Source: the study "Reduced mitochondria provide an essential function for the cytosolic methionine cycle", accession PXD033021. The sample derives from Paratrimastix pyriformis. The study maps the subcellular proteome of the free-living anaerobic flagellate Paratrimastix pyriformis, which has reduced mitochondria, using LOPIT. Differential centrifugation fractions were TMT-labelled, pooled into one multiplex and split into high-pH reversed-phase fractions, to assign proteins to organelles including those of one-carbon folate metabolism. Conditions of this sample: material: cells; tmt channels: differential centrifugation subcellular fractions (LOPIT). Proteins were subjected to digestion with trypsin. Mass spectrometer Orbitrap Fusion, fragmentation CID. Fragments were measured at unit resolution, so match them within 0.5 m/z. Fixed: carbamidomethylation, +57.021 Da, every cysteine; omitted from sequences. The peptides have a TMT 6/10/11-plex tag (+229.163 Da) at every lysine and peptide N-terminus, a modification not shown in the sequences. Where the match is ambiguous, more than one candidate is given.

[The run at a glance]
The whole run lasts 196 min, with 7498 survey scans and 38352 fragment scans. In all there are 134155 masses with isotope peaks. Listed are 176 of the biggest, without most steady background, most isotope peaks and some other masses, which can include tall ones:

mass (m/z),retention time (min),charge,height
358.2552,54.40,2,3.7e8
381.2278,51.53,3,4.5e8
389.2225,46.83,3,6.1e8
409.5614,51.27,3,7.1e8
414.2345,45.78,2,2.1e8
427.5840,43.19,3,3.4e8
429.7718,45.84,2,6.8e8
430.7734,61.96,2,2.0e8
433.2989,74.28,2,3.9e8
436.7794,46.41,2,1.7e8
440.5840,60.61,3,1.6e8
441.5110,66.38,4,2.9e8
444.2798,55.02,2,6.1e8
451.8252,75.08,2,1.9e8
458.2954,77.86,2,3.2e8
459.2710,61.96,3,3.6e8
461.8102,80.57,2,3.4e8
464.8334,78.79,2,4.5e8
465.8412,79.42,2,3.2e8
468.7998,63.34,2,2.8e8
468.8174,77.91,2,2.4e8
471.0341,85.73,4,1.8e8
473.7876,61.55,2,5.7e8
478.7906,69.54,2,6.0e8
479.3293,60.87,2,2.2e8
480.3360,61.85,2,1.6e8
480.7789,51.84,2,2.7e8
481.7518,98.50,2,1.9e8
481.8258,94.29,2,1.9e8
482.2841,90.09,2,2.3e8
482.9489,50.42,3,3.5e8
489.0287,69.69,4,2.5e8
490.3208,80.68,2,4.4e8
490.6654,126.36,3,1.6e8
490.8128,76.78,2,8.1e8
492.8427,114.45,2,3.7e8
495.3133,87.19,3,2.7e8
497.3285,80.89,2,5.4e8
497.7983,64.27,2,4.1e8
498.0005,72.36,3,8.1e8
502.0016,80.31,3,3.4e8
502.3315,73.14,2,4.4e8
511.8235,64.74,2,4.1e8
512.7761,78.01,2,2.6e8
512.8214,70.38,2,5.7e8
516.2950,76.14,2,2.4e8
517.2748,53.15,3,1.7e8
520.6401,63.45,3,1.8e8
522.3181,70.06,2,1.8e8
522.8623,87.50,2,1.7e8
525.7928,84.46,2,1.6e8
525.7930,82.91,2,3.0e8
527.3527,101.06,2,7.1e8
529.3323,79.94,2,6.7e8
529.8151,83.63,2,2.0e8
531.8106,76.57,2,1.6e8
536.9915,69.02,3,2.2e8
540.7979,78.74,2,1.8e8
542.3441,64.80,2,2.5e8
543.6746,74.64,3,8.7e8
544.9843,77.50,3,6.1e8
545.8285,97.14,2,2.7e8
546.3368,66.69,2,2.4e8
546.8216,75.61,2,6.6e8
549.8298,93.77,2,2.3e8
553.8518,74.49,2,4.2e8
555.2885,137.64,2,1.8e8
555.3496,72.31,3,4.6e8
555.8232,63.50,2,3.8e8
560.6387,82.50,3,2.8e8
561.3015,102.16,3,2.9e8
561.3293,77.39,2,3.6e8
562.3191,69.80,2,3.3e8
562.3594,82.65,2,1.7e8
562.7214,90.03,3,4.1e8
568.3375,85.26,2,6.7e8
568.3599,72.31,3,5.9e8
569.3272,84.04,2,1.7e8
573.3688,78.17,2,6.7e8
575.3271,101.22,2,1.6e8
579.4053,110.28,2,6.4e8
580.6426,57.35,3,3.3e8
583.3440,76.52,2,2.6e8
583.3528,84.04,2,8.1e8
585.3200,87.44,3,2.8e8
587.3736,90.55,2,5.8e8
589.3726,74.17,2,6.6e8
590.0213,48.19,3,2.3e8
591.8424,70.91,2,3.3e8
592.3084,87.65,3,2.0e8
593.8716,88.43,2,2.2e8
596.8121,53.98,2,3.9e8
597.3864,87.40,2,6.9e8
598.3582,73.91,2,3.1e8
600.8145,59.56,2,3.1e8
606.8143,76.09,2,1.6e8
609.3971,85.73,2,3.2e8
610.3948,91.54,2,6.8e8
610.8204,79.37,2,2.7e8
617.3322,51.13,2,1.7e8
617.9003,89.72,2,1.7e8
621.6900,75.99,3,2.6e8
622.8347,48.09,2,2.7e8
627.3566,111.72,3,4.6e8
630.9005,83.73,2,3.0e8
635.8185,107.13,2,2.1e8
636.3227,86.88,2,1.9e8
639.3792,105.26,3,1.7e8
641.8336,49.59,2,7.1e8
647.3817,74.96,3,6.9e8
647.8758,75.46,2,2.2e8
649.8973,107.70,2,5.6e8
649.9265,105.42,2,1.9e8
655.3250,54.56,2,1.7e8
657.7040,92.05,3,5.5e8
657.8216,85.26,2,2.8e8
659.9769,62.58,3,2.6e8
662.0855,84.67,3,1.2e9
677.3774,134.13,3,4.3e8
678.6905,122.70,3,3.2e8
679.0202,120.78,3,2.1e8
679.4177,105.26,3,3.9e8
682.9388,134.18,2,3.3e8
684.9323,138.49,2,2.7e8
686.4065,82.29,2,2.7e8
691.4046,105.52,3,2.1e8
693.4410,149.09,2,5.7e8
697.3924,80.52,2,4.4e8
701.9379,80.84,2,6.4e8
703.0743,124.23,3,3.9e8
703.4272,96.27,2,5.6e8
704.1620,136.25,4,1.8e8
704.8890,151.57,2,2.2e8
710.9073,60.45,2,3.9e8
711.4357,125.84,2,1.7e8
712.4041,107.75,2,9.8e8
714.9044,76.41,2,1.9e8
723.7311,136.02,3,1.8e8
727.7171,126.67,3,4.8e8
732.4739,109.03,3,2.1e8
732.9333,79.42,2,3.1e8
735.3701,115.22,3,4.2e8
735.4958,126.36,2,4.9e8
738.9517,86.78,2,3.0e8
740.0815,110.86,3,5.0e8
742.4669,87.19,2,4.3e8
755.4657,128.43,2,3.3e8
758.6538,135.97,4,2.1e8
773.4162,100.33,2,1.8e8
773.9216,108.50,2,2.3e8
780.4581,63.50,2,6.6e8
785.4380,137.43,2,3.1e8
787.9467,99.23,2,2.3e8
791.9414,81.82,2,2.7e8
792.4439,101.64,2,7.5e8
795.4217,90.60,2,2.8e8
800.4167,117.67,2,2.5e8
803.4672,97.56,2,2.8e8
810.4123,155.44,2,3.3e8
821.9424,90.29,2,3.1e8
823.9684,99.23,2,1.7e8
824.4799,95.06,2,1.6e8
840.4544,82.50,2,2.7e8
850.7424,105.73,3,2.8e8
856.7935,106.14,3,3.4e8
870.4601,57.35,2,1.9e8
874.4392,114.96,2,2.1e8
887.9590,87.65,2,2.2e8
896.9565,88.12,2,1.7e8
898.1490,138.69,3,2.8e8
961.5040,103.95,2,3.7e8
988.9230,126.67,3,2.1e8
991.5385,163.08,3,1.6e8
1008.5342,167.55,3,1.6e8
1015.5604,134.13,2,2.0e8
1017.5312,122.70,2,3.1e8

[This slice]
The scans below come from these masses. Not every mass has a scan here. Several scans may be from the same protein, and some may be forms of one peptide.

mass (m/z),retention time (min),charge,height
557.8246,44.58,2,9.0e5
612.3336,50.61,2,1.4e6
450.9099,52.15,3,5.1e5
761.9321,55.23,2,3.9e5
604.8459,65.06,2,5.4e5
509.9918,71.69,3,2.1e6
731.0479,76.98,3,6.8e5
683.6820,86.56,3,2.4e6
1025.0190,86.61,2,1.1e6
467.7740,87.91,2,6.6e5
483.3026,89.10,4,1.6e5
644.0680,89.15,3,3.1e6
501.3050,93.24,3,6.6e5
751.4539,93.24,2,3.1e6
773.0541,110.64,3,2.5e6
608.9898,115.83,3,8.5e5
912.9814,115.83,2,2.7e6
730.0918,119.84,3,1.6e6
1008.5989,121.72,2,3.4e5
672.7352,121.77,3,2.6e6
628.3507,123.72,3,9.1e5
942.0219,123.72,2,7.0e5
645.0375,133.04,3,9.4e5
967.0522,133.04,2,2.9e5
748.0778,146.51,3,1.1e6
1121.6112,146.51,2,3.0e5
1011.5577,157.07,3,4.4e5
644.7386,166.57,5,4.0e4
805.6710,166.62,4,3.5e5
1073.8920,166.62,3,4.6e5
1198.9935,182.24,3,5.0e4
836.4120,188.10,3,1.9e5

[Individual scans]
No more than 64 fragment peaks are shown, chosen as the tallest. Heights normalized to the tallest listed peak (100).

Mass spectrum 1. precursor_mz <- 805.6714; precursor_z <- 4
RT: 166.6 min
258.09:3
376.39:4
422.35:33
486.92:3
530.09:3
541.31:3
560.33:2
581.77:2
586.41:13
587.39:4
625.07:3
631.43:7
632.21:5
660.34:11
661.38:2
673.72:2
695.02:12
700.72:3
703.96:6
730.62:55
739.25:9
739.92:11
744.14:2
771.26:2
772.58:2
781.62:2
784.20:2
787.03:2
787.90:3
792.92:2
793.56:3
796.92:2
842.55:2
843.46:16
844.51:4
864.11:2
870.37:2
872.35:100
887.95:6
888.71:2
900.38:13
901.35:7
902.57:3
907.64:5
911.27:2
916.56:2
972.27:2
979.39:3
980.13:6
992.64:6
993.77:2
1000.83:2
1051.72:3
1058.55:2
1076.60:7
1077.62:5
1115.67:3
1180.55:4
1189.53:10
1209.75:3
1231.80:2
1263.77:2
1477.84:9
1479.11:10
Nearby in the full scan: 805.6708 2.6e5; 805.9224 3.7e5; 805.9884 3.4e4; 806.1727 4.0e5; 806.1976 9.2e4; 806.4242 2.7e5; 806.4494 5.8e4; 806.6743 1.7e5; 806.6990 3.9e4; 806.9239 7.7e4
Peaks accounted for:
376.39: y1 +K
586.41: y3 +PL
843.46: y5 +PC
422.35: y5 2+
486.92: y6 2+ +E
907.64: y14 2+
541.31: b3 +VIV
842.55: b5 +WD
1076.60: b7 +SF
660.34: b9 2+ +WG
787.90: b12 2+ +SAP
1115.67: b18-H2O 2+
739.25: y10 2+ or b11 2+
872.35: y13 2+ or b14 2+
1189.53: y19 2+ or b19 2+
1477.84: b11 or y10
587.39: y3 isotope
844.51: y5 isotope
1077.62: b7 isotope
Peptide matches:
* VIVWDSFWGSAPPAEQTFEPCPLK | 98%
From: Fucosyltransferase (PAPYR_7480, A0ABQ8UEJ2)

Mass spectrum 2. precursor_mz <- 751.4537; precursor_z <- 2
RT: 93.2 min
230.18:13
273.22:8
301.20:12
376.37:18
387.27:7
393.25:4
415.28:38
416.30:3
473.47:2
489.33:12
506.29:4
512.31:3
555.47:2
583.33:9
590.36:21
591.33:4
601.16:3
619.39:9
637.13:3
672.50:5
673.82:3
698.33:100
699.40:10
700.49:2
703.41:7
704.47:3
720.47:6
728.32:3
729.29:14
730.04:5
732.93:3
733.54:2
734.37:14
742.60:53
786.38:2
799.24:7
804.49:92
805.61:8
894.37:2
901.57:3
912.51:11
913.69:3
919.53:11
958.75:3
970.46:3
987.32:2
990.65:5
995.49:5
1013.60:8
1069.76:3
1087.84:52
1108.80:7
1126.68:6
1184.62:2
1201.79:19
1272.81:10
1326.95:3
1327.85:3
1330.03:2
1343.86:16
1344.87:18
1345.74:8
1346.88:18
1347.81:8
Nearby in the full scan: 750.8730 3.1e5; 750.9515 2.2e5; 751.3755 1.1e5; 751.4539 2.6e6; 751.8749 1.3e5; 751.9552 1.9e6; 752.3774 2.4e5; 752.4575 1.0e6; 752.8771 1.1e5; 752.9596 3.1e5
Peaks accounted for:
376.37: y1 +K
489.33: y2 +L
590.36: y3 +T
703.41: y4 +L
804.49: y5 +T
919.53: y6 +D
990.65: y7 +A
1087.84: y8 +P
1201.79: y9 +N
301.20: b1 +A
415.28: b2 +N
512.31: b3 +P
583.33: b4 +A
698.33: b5 +D
912.51: b7 +TL
1013.60: b8 +T
1126.68: b9 +L
901.57: y6-H2O
1069.76: y8-H2O
1184.62: y9-NH3
995.49: b8-H2O
273.22: a1
387.27: a2
555.47: a4
742.60: prec-H2O 2+
416.30: b2 isotope
591.33: y3 isotope
699.40: b5 isotope
704.47: y4 isotope
805.61: y5 isotope
913.69: b7 isotope
Peptide matches:
* ANPADTLTLK | 99%
From: Outer membrane protein (PAPYR_5865, A0ABQ8UGU1)

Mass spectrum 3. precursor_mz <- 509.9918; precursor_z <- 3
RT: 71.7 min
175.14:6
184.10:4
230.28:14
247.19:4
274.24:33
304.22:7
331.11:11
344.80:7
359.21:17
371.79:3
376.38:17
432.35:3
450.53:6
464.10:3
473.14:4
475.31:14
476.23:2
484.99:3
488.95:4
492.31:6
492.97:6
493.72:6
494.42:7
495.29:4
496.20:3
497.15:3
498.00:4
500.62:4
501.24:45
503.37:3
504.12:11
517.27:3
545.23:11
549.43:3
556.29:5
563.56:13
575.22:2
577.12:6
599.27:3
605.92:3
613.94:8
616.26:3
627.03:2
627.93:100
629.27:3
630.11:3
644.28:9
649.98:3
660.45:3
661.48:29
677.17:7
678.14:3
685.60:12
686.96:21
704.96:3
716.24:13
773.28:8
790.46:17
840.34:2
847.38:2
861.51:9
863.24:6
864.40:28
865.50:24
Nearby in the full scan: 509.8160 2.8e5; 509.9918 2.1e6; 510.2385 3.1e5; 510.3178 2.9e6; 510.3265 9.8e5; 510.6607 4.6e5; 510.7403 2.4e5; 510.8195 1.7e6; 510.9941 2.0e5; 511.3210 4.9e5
Peaks accounted for:
175.14: y1 +R
274.24: y2 +V
629.27: y5 +LIE
331.11: b1 +T
563.56: b6 2+
627.93: b7 2+ +E
660.45: a2
504.12: prec-H2O 3+
Peptide matches:
* TKPNLIEVR | 70%
* other | 30%
From: Outer membrane protein (PAPYR_5865, A0ABQ8UGU1), if the peptide is right

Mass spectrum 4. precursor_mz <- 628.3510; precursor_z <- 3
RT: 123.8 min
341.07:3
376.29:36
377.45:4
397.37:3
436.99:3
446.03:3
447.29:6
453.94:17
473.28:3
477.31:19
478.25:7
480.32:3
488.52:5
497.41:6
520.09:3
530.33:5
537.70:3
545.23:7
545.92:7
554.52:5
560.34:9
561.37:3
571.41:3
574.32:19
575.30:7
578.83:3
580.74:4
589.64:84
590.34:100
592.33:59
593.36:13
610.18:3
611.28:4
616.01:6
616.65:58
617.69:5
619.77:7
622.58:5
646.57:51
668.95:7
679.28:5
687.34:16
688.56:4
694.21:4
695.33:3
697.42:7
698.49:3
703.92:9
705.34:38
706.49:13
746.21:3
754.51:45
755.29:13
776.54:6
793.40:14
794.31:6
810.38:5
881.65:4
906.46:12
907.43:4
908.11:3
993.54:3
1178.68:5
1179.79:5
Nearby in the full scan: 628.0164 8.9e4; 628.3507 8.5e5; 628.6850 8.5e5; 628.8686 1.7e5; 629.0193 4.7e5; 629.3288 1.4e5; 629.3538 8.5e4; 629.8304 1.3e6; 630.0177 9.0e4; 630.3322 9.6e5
Peaks accounted for:
376.29: y1 +K
477.31: y2 +T
592.33: y3 +D
705.34: y4 +I
776.54: y5 +A
668.95: y10 2+
697.42: y11 2+ +G
793.40: b5
906.46: b6 +I
453.94: b6 2+
993.54: b7 +S
1178.68: b9 +NA
589.64: b9 2+
646.57: b10 2+ +I
703.92: b11 2+ +D
754.51: b12 2+ +T
574.32: y3-H2O
687.34: y4-H2O
377.45: y1 isotope
478.25: y2 isotope
593.36: y3 isotope
706.49: y4 isotope
794.31: b5 isotope
907.43: b6 isotope
Peptide matches:
* EMGFVISNAIDTK | 99%
From: Outer membrane protein (PAPYR_5865, A0ABQ8UGU1)

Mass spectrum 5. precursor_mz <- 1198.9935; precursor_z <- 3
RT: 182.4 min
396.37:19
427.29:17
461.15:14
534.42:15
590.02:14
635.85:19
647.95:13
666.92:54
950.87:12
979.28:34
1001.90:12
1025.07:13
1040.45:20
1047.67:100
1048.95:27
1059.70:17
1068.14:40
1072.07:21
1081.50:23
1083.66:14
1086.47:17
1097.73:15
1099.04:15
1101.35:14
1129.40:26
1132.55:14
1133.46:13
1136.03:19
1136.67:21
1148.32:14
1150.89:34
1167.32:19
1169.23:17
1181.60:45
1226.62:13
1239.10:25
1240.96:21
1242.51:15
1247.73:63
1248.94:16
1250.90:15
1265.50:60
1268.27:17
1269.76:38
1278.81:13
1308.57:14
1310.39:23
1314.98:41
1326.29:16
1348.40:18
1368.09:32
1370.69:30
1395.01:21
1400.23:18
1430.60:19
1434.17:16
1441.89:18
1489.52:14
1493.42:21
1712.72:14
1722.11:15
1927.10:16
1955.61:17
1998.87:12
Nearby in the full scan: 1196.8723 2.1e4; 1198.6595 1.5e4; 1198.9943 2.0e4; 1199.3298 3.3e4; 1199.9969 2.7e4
Peaks accounted for:
1047.67: y9
1434.17: y29 2+
1040.45: b9
1097.73: b10 +G
1269.76: b12 +TA
1370.69: b13 +T
1712.72: b17
1927.10: b19 +TI
1081.50: b21 2+ +AY
1239.10: b24 2+ +DVT
1181.60: b11-NH3
1072.07: b21-H2O 2+
1265.50: b25-H2O 2+
Peptide matches:
* VGQTLAAAVGTATTGPSTIAYDVTAPTLSTFLLR with an M+1 precursor | 70%
* other | 30%
From: Outer membrane protein (PAPYR_5865, A0ABQ8UGU1), if the peptide is right

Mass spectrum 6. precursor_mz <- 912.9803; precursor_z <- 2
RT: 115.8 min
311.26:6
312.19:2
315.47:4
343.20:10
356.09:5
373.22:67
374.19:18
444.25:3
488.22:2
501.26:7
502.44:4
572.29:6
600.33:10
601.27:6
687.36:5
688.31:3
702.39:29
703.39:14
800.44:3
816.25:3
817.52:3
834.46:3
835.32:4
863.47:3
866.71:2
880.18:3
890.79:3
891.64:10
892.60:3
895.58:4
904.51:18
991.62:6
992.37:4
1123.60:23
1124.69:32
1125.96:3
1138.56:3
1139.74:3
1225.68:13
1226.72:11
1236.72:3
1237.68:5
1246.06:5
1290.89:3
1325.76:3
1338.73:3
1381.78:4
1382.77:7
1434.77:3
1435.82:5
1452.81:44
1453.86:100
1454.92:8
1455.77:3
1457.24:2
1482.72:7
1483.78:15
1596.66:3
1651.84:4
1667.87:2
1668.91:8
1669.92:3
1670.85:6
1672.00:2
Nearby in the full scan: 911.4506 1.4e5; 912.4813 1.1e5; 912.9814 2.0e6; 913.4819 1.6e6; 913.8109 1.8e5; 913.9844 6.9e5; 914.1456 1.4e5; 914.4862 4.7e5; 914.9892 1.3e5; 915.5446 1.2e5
Peaks accounted for:
373.22: y3 +PTR
488.22: y4 +D
702.39: y6 +LT
1138.56: y10
1225.68: y11 +S
1381.78: y13 +GV
1482.72: y14 +T
343.20: b1 +L
444.25: b2 +T
501.26: b3 +G
600.33: b4 +V
687.36: b5 +S
834.46: b6 +F
1123.60: b9 +SSD
1236.72: b10 +L
1452.81: b12 +TD
800.44: y7-NH3
1434.77: b12-H2O
315.47: a1
374.19: y3 isotope
688.31: b5 isotope
703.39: y6 isotope
1226.72: y11 isotope
Peptide matches:
* LTGVSFSSDLTDPTR | 99%
From: Outer membrane protein (PAPYR_5865, A0ABQ8UGU1)

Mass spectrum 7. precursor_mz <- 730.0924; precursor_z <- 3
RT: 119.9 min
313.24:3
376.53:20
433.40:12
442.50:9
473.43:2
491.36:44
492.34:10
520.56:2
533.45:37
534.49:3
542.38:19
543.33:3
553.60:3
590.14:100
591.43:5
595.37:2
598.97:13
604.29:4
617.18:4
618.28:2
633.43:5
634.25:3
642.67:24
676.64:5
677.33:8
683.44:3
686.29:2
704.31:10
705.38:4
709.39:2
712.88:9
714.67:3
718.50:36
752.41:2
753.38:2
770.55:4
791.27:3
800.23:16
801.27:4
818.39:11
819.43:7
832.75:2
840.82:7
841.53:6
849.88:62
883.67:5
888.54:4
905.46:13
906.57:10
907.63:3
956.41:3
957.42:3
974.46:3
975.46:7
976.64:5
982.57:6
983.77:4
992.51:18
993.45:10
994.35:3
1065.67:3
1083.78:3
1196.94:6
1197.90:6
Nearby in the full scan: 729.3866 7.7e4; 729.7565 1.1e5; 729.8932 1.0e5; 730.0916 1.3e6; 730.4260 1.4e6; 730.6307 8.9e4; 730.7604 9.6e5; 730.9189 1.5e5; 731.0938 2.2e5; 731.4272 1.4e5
Peaks accounted for:
491.36: y2 +DK
704.31: y4 +NV
818.39: y5 +N
905.46: y6 +S
992.51: y7 +S
683.44: b5
770.55: b6 +S
883.67: b7 +L
442.50: b7 2+
982.57: b8 +V
1083.78: b9 +T
598.97: b10 2+ +I
642.67: b11 2+ +S
800.23: b14 2+ +SNN
849.88: b15 2+ +V
974.46: y7-H2O
975.46: y7-NH3
752.41: b6-H2O
1065.67: b9-H2O
533.45: b9-H2O 2+
542.38: b9 2+ or a4
590.14: y3 or b10-H2O 2+
677.33: b12-H2O 2+ or b12-NH3 2+
492.34: y2 isotope
705.38: y4 isotope
819.43: y5 isotope
976.64: y7-NH3 isotope
983.77: b8 isotope
993.45: y7 isotope
Peptide matches:
* TAPALSLVTISSNNVDK | 99%
From: Outer membrane protein (PAPYR_5865, A0ABQ8UGU1)

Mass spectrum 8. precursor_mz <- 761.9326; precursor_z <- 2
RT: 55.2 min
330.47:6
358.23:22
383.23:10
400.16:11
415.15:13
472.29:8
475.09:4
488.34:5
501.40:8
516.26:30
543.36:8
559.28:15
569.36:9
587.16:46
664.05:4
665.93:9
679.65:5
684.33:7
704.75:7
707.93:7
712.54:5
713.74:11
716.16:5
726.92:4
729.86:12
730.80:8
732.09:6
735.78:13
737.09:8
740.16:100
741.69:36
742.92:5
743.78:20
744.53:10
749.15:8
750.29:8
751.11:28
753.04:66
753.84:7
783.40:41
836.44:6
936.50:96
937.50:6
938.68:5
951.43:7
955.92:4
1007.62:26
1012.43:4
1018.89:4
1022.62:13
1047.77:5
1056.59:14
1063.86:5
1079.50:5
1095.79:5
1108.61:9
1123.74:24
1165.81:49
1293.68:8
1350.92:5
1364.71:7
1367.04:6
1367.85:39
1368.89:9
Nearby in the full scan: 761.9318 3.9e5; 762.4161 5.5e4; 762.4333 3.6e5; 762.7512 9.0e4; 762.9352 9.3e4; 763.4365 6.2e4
Peaks accounted for:
400.16: y3 +PQR
501.40: y4 +T
740.16: y7 +PAA
936.50: y9 +PV
1007.62: y10 +A
1108.61: y11 +T
1165.81: y12 +G
358.23: b1 +Q
415.15: b2 +G
516.26: b3 +T
587.16: b4 +A
684.33: b5 +P
783.40: b6 +V
951.43: b8 +PA
1022.62: b9 +A
1123.74: b10 +T
383.23: y3-NH3
569.36: b4-H2O
488.34: a3
559.28: a4
753.04: prec-H2O 2+
937.50: y9 isotope
Peptide matches:
* QGTAPVPAATPQR | 99%
From: Ubiquitin protein ligase (PAPYR_2653, A0ABQ8UQQ8)

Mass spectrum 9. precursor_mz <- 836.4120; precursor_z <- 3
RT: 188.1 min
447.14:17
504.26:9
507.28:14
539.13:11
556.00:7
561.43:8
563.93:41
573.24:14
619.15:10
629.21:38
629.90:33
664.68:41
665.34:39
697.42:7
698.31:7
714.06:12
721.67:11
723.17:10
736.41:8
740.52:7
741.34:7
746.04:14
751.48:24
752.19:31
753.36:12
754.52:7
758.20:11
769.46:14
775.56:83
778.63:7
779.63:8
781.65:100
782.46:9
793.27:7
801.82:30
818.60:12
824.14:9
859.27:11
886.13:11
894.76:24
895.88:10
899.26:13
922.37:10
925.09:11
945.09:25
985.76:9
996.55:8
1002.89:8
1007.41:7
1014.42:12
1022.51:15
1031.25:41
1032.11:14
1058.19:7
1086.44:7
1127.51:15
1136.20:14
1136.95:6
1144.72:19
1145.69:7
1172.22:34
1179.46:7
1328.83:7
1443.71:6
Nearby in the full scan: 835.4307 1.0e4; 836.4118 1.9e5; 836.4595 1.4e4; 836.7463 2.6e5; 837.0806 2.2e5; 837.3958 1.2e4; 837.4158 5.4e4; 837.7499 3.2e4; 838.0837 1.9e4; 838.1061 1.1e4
Peaks accounted for:
447.14: y4
504.26: y5 +G
619.15: y6 +D
1007.41: y10
1179.46: y12 +DG
629.21: b8 2+
1328.83: b9 +A
1443.71: b10 +D
801.82: b12 2+ +GT
859.27: b13 2+ +D
894.76: b14 2+ +A
945.09: b15 2+ +T
1136.20: b19 2+
1031.25: b17 2+ or b6
Peptide matches:
* WSYTYTLLADGTDATDGPLAF | 90%
From: Outer membrane protein (PAPYR_5865, A0ABQ8UGU1)

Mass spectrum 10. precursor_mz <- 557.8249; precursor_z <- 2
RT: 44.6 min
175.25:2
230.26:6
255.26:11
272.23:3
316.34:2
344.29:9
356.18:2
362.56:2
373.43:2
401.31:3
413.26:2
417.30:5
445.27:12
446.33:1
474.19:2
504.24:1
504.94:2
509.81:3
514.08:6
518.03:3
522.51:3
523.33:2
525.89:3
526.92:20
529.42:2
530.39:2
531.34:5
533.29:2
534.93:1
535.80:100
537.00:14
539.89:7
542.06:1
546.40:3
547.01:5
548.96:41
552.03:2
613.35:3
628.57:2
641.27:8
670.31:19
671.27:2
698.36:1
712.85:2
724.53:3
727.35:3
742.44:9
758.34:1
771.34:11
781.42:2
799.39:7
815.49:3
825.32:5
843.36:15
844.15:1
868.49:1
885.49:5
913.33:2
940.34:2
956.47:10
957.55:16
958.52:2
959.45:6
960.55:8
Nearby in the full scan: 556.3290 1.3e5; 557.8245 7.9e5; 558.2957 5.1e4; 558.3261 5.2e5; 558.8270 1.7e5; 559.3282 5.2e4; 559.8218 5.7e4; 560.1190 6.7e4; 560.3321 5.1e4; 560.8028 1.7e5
Peaks accounted for:
175.25: y1 +R
272.23: y2 +P
670.31: y6
771.34: y7 +T
344.29: b1 +N
445.27: b2 +T
641.27: b4 +PV
742.44: b5 +T
843.36: b6 +T
825.32: b6-H2O
316.34: a1
417.30: a2
613.35: a4
815.49: a6
548.96: prec-H2O 2+
446.33: b2 isotope
671.27: y6 isotope
Peptide matches:
* NTPVTTPR | 99%
From: Outer membrane protein (PAPYR_5865, A0ABQ8UGU1)

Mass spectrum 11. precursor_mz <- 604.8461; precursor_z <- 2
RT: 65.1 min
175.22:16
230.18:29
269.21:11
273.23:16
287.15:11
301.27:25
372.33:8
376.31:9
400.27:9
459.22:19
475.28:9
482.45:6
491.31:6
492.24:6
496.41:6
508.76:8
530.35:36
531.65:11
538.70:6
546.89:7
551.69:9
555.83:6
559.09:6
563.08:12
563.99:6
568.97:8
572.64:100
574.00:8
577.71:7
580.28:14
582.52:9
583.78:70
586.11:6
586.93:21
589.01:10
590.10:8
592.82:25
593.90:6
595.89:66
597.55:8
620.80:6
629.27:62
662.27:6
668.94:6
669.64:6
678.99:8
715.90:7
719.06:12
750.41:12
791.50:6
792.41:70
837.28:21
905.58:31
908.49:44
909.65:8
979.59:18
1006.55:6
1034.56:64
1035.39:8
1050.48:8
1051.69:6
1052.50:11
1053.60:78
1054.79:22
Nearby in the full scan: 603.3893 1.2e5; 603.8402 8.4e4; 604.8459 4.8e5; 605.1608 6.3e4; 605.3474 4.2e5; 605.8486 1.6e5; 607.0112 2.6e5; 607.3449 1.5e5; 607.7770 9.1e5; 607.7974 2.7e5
Peaks accounted for:
175.22: y1 +R
580.28: y4 +YIE
750.41: y6 +AV
908.49: y8 +AS
301.27: b1 +A
372.33: b2 +A
459.22: b3 +S
530.35: b4 +A
629.27: b5 +V
792.41: b6 +Y
905.58: b7 +I
1034.56: b8 +E
287.15: y2-NH3
400.27: y3-NH3
662.27: y5-NH3
273.23: a1
1006.55: a8
595.89: prec-H2O 2+
909.65: y8 isotope
1035.39: b8 isotope
Peptide matches:
* AASAVYIER | 99%
From: Ubiquitin protein ligase (PAPYR_2653, A0ABQ8UQQ8)

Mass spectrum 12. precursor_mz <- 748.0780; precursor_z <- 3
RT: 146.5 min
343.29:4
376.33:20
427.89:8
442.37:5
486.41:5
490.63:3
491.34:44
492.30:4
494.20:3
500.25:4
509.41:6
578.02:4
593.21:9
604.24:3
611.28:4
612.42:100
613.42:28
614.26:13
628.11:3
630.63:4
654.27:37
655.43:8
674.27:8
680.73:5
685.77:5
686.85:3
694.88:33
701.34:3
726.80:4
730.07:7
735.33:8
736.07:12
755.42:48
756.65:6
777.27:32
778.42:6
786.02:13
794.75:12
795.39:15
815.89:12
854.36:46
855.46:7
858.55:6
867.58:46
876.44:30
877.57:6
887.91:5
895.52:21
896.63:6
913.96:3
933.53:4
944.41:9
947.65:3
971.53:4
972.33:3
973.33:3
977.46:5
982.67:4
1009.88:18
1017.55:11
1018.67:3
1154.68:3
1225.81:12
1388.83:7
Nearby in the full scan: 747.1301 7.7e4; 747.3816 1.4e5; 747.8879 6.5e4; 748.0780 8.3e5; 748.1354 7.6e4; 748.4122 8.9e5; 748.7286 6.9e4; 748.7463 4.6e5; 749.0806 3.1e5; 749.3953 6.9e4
Peaks accounted for:
376.33: y1 +K
491.34: y2 +D
654.27: y3 +Y
755.42: y4 +T
854.36: y5 +V
427.89: y5 2+
1017.55: y6 +Y
509.41: y6 2+
674.27: y10 2+
815.89: y12 2+ +PW
343.29: b1 +I
442.37: b2 +V
612.42: b4 +GL
895.52: b6 +PW
982.67: b7 +S
1154.68: b9 +N(+0.98)G
578.02: b9 2+
1225.81: b10 +A
1388.83: b11 +Y
694.88: b11 2+
795.39: b13 2+ +VT
876.44: b14 2+ +Y
735.33: b12-H2O 2+
786.02: b13-H2O 2+
867.58: b14-H2O 2+ or a6
492.30: y2 isotope
655.43: y3 isotope
855.46: y5 isotope
896.63: b6 isotope
1018.67: y6 isotope
Peptide matches:
* IVGLPWSN(+0.98)GAYVTYDK | 95%
From: Outer membrane protein (PAPYR_5865, A0ABQ8UGU1)

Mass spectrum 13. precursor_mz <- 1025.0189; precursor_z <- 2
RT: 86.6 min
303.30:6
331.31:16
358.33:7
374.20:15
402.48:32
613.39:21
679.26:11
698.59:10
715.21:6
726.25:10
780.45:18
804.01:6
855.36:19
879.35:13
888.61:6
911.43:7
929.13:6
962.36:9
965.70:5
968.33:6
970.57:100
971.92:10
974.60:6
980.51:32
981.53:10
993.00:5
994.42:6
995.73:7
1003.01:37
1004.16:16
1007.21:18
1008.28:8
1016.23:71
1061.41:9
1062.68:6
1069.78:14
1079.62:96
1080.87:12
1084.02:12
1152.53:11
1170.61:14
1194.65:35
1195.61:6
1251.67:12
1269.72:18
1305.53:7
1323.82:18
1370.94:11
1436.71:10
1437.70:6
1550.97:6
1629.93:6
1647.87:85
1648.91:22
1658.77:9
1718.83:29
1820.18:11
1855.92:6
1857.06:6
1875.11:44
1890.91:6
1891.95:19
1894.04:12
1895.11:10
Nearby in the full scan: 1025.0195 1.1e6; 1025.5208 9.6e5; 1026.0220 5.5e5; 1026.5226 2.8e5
Peaks accounted for:
679.26: y6
780.45: y7 +T
980.51: y9 +TV
1079.62: y10 +V
1194.65: y11 +D
1323.82: y12 +E
1436.71: y13 +L
1550.97: y14 +N
1647.87: y15 +P
1718.83: y16 +A
331.31: b1 +T
402.48: b2 +A
613.39: b4 +PN
970.57: b7 +LED
1069.78: b8 +V
1170.61: b9 +T
1269.72: b10 +V
1370.94: b11 +T
1875.11: b16
1062.68: y10-NH3
1305.53: y12-H2O
1629.93: y15-H2O
1251.67: b10-H2O
303.30: a1
698.59: a5
374.20: y3-NH3 or a2
1016.23: prec-H2O 2+
981.53: y9 isotope
1195.61: y11 isotope
1437.70: y13 isotope
1648.91: y15 isotope
Peptide matches:
* TAPNLEDVTVTSSNTDR | 99%
From: Outer membrane protein (PAPYR_5865, A0ABQ8UGU1)

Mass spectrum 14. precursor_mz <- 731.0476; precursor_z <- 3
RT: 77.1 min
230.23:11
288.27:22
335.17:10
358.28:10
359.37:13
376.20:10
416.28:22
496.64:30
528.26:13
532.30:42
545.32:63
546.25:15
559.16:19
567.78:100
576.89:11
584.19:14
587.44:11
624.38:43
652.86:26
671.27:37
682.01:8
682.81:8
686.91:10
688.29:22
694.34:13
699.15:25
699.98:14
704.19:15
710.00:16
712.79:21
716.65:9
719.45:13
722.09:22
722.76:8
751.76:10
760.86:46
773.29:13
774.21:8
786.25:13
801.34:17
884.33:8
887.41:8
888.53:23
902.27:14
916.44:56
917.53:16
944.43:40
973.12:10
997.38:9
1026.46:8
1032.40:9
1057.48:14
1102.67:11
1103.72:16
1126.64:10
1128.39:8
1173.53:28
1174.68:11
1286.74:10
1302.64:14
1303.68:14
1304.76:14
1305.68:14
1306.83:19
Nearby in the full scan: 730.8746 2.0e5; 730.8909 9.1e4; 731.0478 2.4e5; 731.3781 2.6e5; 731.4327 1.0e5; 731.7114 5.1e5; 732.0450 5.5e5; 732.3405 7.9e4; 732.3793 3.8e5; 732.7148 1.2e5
Peaks accounted for:
671.27: y6
786.25: y7 +D
887.41: y8 +T
944.43: y9 +G
1057.48: y10 +L
1128.39: y11 +A
888.53: y18 2+
416.28: b2 +AD
584.19: b4 +PA
496.64: b8 2+
532.30: b9 2+ +A
567.78: b10 2+ +A
624.38: b11 2+ +L
652.86: b12 2+ +G
760.86: b14 2+ +TD
694.34: b13-H2O 2+
Peptide matches:
* ADPAAAHEAALGTDPTALNR | 90%
From: Ubiquitin protein ligase (PAPYR_2653, A0ABQ8UQQ8)

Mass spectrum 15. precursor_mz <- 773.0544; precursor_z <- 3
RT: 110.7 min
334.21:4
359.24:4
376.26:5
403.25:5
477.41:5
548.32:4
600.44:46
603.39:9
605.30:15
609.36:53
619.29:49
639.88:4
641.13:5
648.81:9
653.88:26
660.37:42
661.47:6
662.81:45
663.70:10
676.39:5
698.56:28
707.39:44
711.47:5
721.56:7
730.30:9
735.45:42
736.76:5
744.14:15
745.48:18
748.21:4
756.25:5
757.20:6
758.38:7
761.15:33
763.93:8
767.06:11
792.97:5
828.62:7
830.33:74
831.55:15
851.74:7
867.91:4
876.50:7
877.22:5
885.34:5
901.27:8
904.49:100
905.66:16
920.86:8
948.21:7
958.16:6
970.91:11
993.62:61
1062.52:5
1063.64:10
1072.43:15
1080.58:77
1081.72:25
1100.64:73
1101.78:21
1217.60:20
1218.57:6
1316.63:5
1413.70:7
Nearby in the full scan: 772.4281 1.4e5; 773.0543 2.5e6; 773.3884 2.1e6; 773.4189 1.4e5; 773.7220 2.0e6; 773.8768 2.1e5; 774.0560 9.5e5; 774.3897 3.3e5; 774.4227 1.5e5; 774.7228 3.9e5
Peaks accounted for:
403.25: y3 +NNR
676.39: y5 +CL
830.33: y7 +GP
993.62: y8 +Y
1080.58: y9 +S
1217.60: y10 +H
609.36: y10 2+
1316.63: y11 +V
1413.70: y12 +P
707.39: y12 2+
359.24: b1 +E
603.39: b3 +LM
660.37: b4 +G
904.49: b6 +LM
1100.64: b8 +PV
619.29: b9 2+ +H
662.81: b10 2+ +S
958.16: b15 2+
1072.43: b17 2+ +NN
1062.52: y9-H2O
600.44: y10-H2O 2+
698.56: y12-H2O 2+
970.91: y17-H2O 2+
735.45: b11-H2O 2+
745.48: a5
876.50: a6
653.88: b10-H2O 2+ or y17 3+
767.06: prec-H2O 3+
661.47: b4 isotope
905.66: b6 isotope
1081.72: y9 isotope
1101.78: b8 isotope
1218.57: y10 isotope
Peptide matches:
* ELMGLMPVHSYGPCLNNR | 99%
From: Fucosyltransferase (PAPYR_7480, A0ABQ8UEJ2)

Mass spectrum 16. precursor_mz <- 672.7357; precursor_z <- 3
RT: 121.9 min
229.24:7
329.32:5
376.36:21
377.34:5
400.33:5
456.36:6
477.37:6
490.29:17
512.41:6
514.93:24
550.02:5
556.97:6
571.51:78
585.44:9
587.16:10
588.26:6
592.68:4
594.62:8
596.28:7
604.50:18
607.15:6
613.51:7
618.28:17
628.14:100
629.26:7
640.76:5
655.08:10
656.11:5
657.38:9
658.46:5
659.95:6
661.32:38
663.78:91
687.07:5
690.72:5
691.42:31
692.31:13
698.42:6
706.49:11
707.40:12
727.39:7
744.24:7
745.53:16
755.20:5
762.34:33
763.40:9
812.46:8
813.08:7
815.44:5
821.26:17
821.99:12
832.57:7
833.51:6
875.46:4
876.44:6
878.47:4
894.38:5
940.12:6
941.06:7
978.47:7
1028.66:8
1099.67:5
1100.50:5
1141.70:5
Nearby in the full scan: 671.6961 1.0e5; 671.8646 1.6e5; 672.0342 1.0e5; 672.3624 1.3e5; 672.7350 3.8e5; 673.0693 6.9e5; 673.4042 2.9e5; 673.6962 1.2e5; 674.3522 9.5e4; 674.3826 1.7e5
Peaks accounted for:
376.36: y1 +K
490.29: y2 +N
604.50: y3 +N
691.42: y4 +S
762.34: y5 +A
329.32: b1 +V
400.33: b2 +A
745.53: b5 +PTF
832.57: b6 +S
1028.66: b8 +PV
514.93: b8 2+
1141.70: b9 +L
571.51: b9 2+
628.14: b10 2+ +I
663.78: b11 2+ +A
707.40: b12 2+ +S
821.26: b14 2+ +NN
456.36: b7-H2O 2+
377.34: y1 isotope
692.31: y4 isotope
763.40: y5 isotope
Peptide matches:
* VAPTFSPVLIASNNK | 99%
From: Outer membrane protein (PAPYR_5865, A0ABQ8UGU1)

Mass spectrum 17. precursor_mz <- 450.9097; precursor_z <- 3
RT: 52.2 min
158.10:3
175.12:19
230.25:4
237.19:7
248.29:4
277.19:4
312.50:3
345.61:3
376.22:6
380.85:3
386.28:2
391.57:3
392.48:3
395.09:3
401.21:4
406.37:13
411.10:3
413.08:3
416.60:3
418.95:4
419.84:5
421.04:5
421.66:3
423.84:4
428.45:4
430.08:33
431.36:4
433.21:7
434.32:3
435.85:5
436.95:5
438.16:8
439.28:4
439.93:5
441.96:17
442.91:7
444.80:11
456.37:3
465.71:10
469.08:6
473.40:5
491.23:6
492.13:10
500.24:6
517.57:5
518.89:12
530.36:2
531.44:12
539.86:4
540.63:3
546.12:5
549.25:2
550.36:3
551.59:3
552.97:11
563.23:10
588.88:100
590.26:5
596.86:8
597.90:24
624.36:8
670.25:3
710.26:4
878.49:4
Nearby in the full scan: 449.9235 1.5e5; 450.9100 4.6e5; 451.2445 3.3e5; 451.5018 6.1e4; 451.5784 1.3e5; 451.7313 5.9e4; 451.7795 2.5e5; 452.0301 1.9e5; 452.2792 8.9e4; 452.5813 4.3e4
Peaks accounted for:
175.12: y1 +R
492.13: y4 +AMD
563.23: y5 +A
710.26: y6 +F
878.49: y8 +PA
473.40: b2 +SR
430.08: b6 2+
465.71: b7 2+ +A
531.44: b8 2+ +M
588.88: b9 2+ +D
624.36: b4-NH3
444.80: prec-H2O 3+
Peptide matches:
* SRPAFAAMDR | 99%
From: Uncharacterized protein (PAPYR_7329, A0ABQ8UD91)

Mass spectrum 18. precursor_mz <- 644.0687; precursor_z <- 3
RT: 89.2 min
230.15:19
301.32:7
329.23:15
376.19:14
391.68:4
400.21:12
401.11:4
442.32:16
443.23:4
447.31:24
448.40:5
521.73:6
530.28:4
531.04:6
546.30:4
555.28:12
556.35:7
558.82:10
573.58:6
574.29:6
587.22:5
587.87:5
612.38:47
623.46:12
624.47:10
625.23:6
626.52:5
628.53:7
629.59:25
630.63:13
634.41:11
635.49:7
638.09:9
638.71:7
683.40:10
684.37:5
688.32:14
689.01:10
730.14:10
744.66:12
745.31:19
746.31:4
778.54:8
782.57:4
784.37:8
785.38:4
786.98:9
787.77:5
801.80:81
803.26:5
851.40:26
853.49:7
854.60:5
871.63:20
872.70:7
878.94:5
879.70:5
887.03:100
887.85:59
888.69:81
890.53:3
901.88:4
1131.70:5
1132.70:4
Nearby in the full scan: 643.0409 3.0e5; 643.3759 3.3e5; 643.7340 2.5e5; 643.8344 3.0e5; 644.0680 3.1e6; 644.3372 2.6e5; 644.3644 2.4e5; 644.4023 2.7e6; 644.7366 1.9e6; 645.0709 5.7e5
Peaks accounted for:
376.19: y1 +K
447.31: y2 +A
546.30: y3 +V
400.21: y5 2+ +RP
530.28: y7 2+ +PY
688.32: y10 2+ +QTS
745.31: y11 2+ +L
801.80: y12 2+ +L
329.23: b1 +V
442.32: b2 +L
555.28: b3 +L
683.40: b4 +Q
784.37: b5 +T
871.63: b6 +S
1131.70: b8 +PY
782.57: y5-NH3
853.49: b6-H2O
301.32: a1
638.09: prec-H2O 3+
443.23: b2 isotope
448.40: y2 isotope
684.37: b4 isotope
785.38: b5 isotope
854.60: b6-H2O isotope
872.70: b6 isotope
1132.70: b8 isotope
Peptide matches:
* VLLQTSPYRPVAK | 99%
From: Outer membrane protein (PAPYR_5865, A0ABQ8UGU1)

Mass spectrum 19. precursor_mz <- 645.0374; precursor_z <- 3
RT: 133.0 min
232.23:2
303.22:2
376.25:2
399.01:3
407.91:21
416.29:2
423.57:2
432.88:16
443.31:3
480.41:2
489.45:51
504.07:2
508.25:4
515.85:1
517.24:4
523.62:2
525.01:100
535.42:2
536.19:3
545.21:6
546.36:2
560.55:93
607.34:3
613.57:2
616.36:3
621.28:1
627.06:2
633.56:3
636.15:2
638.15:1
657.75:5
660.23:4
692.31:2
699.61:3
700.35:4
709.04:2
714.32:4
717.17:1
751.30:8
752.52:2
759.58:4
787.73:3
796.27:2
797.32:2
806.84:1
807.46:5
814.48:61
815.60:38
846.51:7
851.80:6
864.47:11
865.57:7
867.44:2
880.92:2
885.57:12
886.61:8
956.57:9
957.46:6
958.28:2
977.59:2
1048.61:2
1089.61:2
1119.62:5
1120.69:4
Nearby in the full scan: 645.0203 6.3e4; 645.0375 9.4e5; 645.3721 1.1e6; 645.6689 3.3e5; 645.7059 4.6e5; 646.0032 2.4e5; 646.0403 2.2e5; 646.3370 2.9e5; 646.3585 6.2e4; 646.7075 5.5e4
Peaks accounted for:
232.23: y2 +GR
303.22: y3 +A
517.24: y5 +TI
616.36: y6 +V
814.48: y8 +PT
407.91: y8 2+
885.57: y9 +A
443.31: y9 2+
956.57: y10 +A
535.42: y11 2+ +L
751.30: b5
864.47: b6 +L
432.88: b6 2+
977.59: b7 +L
489.45: b7 2+
1048.61: b8 +A
525.01: b8 2+
1119.62: b9 +A
560.55: b9 2+
759.58: b13 2+
846.51: b6-H2O
815.60: y8 isotope
865.57: b6 isotope
886.61: y9 isotope
957.46: y10 isotope
1120.69: b9 isotope
Peptide matches:
* SFSEALLAAPTVTIAGR | 99%
From: Outer membrane protein (PAPYR_5865, A0ABQ8UGU1)

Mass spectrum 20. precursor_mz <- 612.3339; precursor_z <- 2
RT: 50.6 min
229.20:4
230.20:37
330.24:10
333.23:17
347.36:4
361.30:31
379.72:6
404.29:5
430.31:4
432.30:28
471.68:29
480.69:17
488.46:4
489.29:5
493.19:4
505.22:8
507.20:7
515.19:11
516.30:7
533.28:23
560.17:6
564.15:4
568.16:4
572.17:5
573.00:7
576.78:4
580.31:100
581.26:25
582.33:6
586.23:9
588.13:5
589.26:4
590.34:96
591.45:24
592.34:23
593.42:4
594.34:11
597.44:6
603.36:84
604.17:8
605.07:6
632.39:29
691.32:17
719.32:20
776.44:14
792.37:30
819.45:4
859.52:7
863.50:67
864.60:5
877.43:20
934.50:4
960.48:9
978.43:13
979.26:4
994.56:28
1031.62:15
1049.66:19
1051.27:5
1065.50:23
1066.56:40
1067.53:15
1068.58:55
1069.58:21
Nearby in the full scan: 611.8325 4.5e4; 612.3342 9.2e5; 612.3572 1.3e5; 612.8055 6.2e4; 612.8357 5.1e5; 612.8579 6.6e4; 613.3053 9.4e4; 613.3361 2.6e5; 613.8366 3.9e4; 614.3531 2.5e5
Peaks accounted for:
347.36: y3 +TAR
505.22: y5 +GT
691.32: y7 +VS
792.37: y8 +T
863.50: y9 +A
361.30: b1 +M
432.30: b2 +A
533.28: b3 +T
632.39: b4 +V
719.32: b5 +S
776.44: b6 +G
877.43: b7 +T
978.43: b8 +T
1049.66: b9 +A
229.20: y2-NH3
330.24: y3-NH3
430.31: y4-H2O
515.19: b3-H2O
859.52: b7-H2O
960.48: b8-H2O
1031.62: b9-H2O
333.23: a1
404.29: a2
603.36: prec-H2O 2+
864.60: y9 isotope
979.26: b8 isotope
Peptide matches:
* MATVSGTTAR | 99%
From: Outer membrane protein (PAPYR_5865, A0ABQ8UGU1)

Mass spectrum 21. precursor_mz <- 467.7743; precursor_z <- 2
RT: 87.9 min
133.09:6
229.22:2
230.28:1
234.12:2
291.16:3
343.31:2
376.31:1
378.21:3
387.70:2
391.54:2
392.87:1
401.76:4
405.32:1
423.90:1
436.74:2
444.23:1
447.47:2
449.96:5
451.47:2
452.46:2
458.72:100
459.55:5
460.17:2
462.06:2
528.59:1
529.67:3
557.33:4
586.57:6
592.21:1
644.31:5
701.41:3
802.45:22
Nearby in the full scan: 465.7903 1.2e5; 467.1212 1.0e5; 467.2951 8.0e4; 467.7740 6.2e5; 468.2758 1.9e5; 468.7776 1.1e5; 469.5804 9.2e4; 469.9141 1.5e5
Peaks accounted for:
133.09: y1 +N
234.12: y2 +T
291.16: y3 +G
378.21: y4 +S
557.33: b3 +ITL
644.31: b4 +S
701.41: b5 +G
802.45: b6 +T
458.72: prec-H2O 2+
Peptide matches:
* ITLSGTN | 99%
From: Outer membrane protein (PAPYR_5865, A0ABQ8UGU1)

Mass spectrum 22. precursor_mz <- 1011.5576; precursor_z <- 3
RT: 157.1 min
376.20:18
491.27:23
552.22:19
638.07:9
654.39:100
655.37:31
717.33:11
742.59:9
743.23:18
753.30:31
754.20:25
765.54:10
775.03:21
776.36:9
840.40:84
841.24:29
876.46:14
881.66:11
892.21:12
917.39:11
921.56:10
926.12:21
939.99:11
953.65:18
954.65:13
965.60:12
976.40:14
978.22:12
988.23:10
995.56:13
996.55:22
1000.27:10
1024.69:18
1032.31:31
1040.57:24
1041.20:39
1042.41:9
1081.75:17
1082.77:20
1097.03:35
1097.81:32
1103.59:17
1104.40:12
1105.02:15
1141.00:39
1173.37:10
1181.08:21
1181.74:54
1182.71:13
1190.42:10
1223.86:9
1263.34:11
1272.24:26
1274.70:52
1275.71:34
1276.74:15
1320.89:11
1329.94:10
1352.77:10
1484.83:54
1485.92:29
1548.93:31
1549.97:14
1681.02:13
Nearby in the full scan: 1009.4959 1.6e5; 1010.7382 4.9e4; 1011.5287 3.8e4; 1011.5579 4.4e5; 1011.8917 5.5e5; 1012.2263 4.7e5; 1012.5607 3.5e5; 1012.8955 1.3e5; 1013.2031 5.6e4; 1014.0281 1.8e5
Peaks accounted for:
376.20: y1 +K
491.27: y2 +D
654.39: y3 +Y
753.30: y4 +V
840.40: y5 +S
953.65: y6 +L
1024.69: y7 +A
1081.75: y8 +G
1352.77: y11 +AVT
1548.93: y13 +PV
775.03: y13 2+
965.60: y17 2+
717.33: b5
1103.59: b9
1274.70: b11 +GN
1484.83: b13 +PI
743.23: b13 2+
1681.02: b15 +PV
876.46: b16 2+ +A
926.12: b17 2+ +V
976.40: b18 2+ +T
1040.57: b20 2+ +GA
1097.03: b21 2+ +L
1141.00: b22 2+ +S
1190.42: b23 2+ +V
655.37: y3 isotope
954.65: y6 isotope
1104.40: b9 isotope
1275.71: b11 isotope
1485.92: b13 isotope
1549.97: y13 isotope
Peptide matches:
* SIDTASDLAGNPIPVAVTGALSVYDK | 99%
From: Outer membrane protein (PAPYR_5865, A0ABQ8UGU1)

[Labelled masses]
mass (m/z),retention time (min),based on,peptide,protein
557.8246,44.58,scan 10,NTPVTTPR,Outer membrane protein (A0ABQ8UGU1)
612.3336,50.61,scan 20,MATVSGTTAR,Outer membrane protein (A0ABQ8UGU1)
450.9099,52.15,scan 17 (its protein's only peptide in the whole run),SRPAFAAMDR,Uncharacterized protein (A0ABQ8UD91) (rests on one peptide)
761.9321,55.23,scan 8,QGTAPVPAATPQR,Ubiquitin protein ligase (A0ABQ8UQQ8)
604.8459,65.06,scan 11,AASAVYIER,Ubiquitin protein ligase (A0ABQ8UQQ8)
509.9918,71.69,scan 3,TKPNLIEVR (uncertain),"Outer membrane protein (A0ABQ8UGU1), if the peptide is right"
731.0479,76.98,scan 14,ADPAAAHEAALGTDPTALNR,Ubiquitin protein ligase (A0ABQ8UQQ8)
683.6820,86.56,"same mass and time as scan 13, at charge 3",TAPNLEDVTVTSSNTDR,Outer membrane protein (A0ABQ8UGU1)
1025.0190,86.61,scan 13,TAPNLEDVTVTSSNTDR,Outer membrane protein (A0ABQ8UGU1)
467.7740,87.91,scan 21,ITLSGTN,Outer membrane protein (A0ABQ8UGU1)
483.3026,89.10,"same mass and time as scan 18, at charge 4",VLLQTSPYRPVAK,Outer membrane protein (A0ABQ8UGU1)
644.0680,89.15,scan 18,VLLQTSPYRPVAK,Outer membrane protein (A0ABQ8UGU1)
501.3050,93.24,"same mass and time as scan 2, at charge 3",ANPADTLTLK,Outer membrane protein (A0ABQ8UGU1)
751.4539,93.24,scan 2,ANPADTLTLK,Outer membrane protein (A0ABQ8UGU1)
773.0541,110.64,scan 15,ELMGLMPVHSYGPCLNNR,Fucosyltransferase (A0ABQ8UEJ2)
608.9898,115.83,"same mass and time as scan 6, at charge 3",LTGVSFSSDLTDPTR,Outer membrane protein (A0ABQ8UGU1)
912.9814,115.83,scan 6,LTGVSFSSDLTDPTR,Outer membrane protein (A0ABQ8UGU1)
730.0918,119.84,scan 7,TAPALSLVTISSNNVDK,Outer membrane protein (A0ABQ8UGU1)
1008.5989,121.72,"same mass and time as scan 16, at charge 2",VAPTFSPVLIASNNK,Outer membrane protein (A0ABQ8UGU1)
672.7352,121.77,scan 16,VAPTFSPVLIASNNK,Outer membrane protein (A0ABQ8UGU1)
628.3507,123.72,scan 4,EMGFVISNAIDTK,Outer membrane protein (A0ABQ8UGU1)
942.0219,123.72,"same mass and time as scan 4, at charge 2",EMGFVISNAIDTK,Outer membrane protein (A0ABQ8UGU1)
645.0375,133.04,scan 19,SFSEALLAAPTVTIAGR,Outer membrane protein (A0ABQ8UGU1)
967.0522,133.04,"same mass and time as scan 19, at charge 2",SFSEALLAAPTVTIAGR,Outer membrane protein (A0ABQ8UGU1)
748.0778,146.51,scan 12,IVGLPWSN(+0.98)GAYVTYDK,Outer membrane protein (A0ABQ8UGU1)
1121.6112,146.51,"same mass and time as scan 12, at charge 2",IVGLPWSN(+0.98)GAYVTYDK,Outer membrane protein (A0ABQ8UGU1)
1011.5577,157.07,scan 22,SIDTASDLAGNPIPVAVTGALSVYDK,Outer membrane protein (A0ABQ8UGU1)
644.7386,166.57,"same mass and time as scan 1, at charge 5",VIVWDSFWGSAPPAEQTFEPCPLK,Fucosyltransferase (A0ABQ8UEJ2)
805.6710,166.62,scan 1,VIVWDSFWGSAPPAEQTFEPCPLK,Fucosyltransferase (A0ABQ8UEJ2)
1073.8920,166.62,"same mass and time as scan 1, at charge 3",VIVWDSFWGSAPPAEQTFEPCPLK,Fucosyltransferase (A0ABQ8UEJ2)
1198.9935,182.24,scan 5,VGQTLAAAVGTATTGPSTIAYDVTAPTLSTFLLR with an M+1 precursor (uncertain),"Outer membrane protein (A0ABQ8UGU1), if the peptide is right"
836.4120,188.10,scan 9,WSYTYTLLADGTDATDGPLAF,Outer membrane protein (A0ABQ8UGU1)

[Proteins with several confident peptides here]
- Scans 1 and 15: 2 peptides of Fucosyltransferase (PAPYR_7480, A0ABQ8UEJ2). These scans cover residues 257-280 and 403-420 of its 532 residues.
- Scans 2, 4, 6, 7, 9, 10, 12, 13, 16, 18, 19, 20, 21 and 22: 14 peptides of Outer membrane protein (PAPYR_5865, A0ABQ8UGU1). These scans cover residues 685-697, 1152-1167, 2743-2755, 5145-5154, 5626-5646, 6922-6938, 8805-8830, 9376-9390, 10032-10046, 10319-10335, 10511-10527, 11105-11114, 13710-13716 and 14180-14187 of its 14486 residues. Scans 3 and 5 may belong here too.
- Scans 8, 11 and 14: 3 peptides of Ubiquitin protein ligase (PAPYR_2653, A0ABQ8UQQ8). These scans cover residues 2527-2539, 4535-4554 and 4776-4784 of its 8791 residues.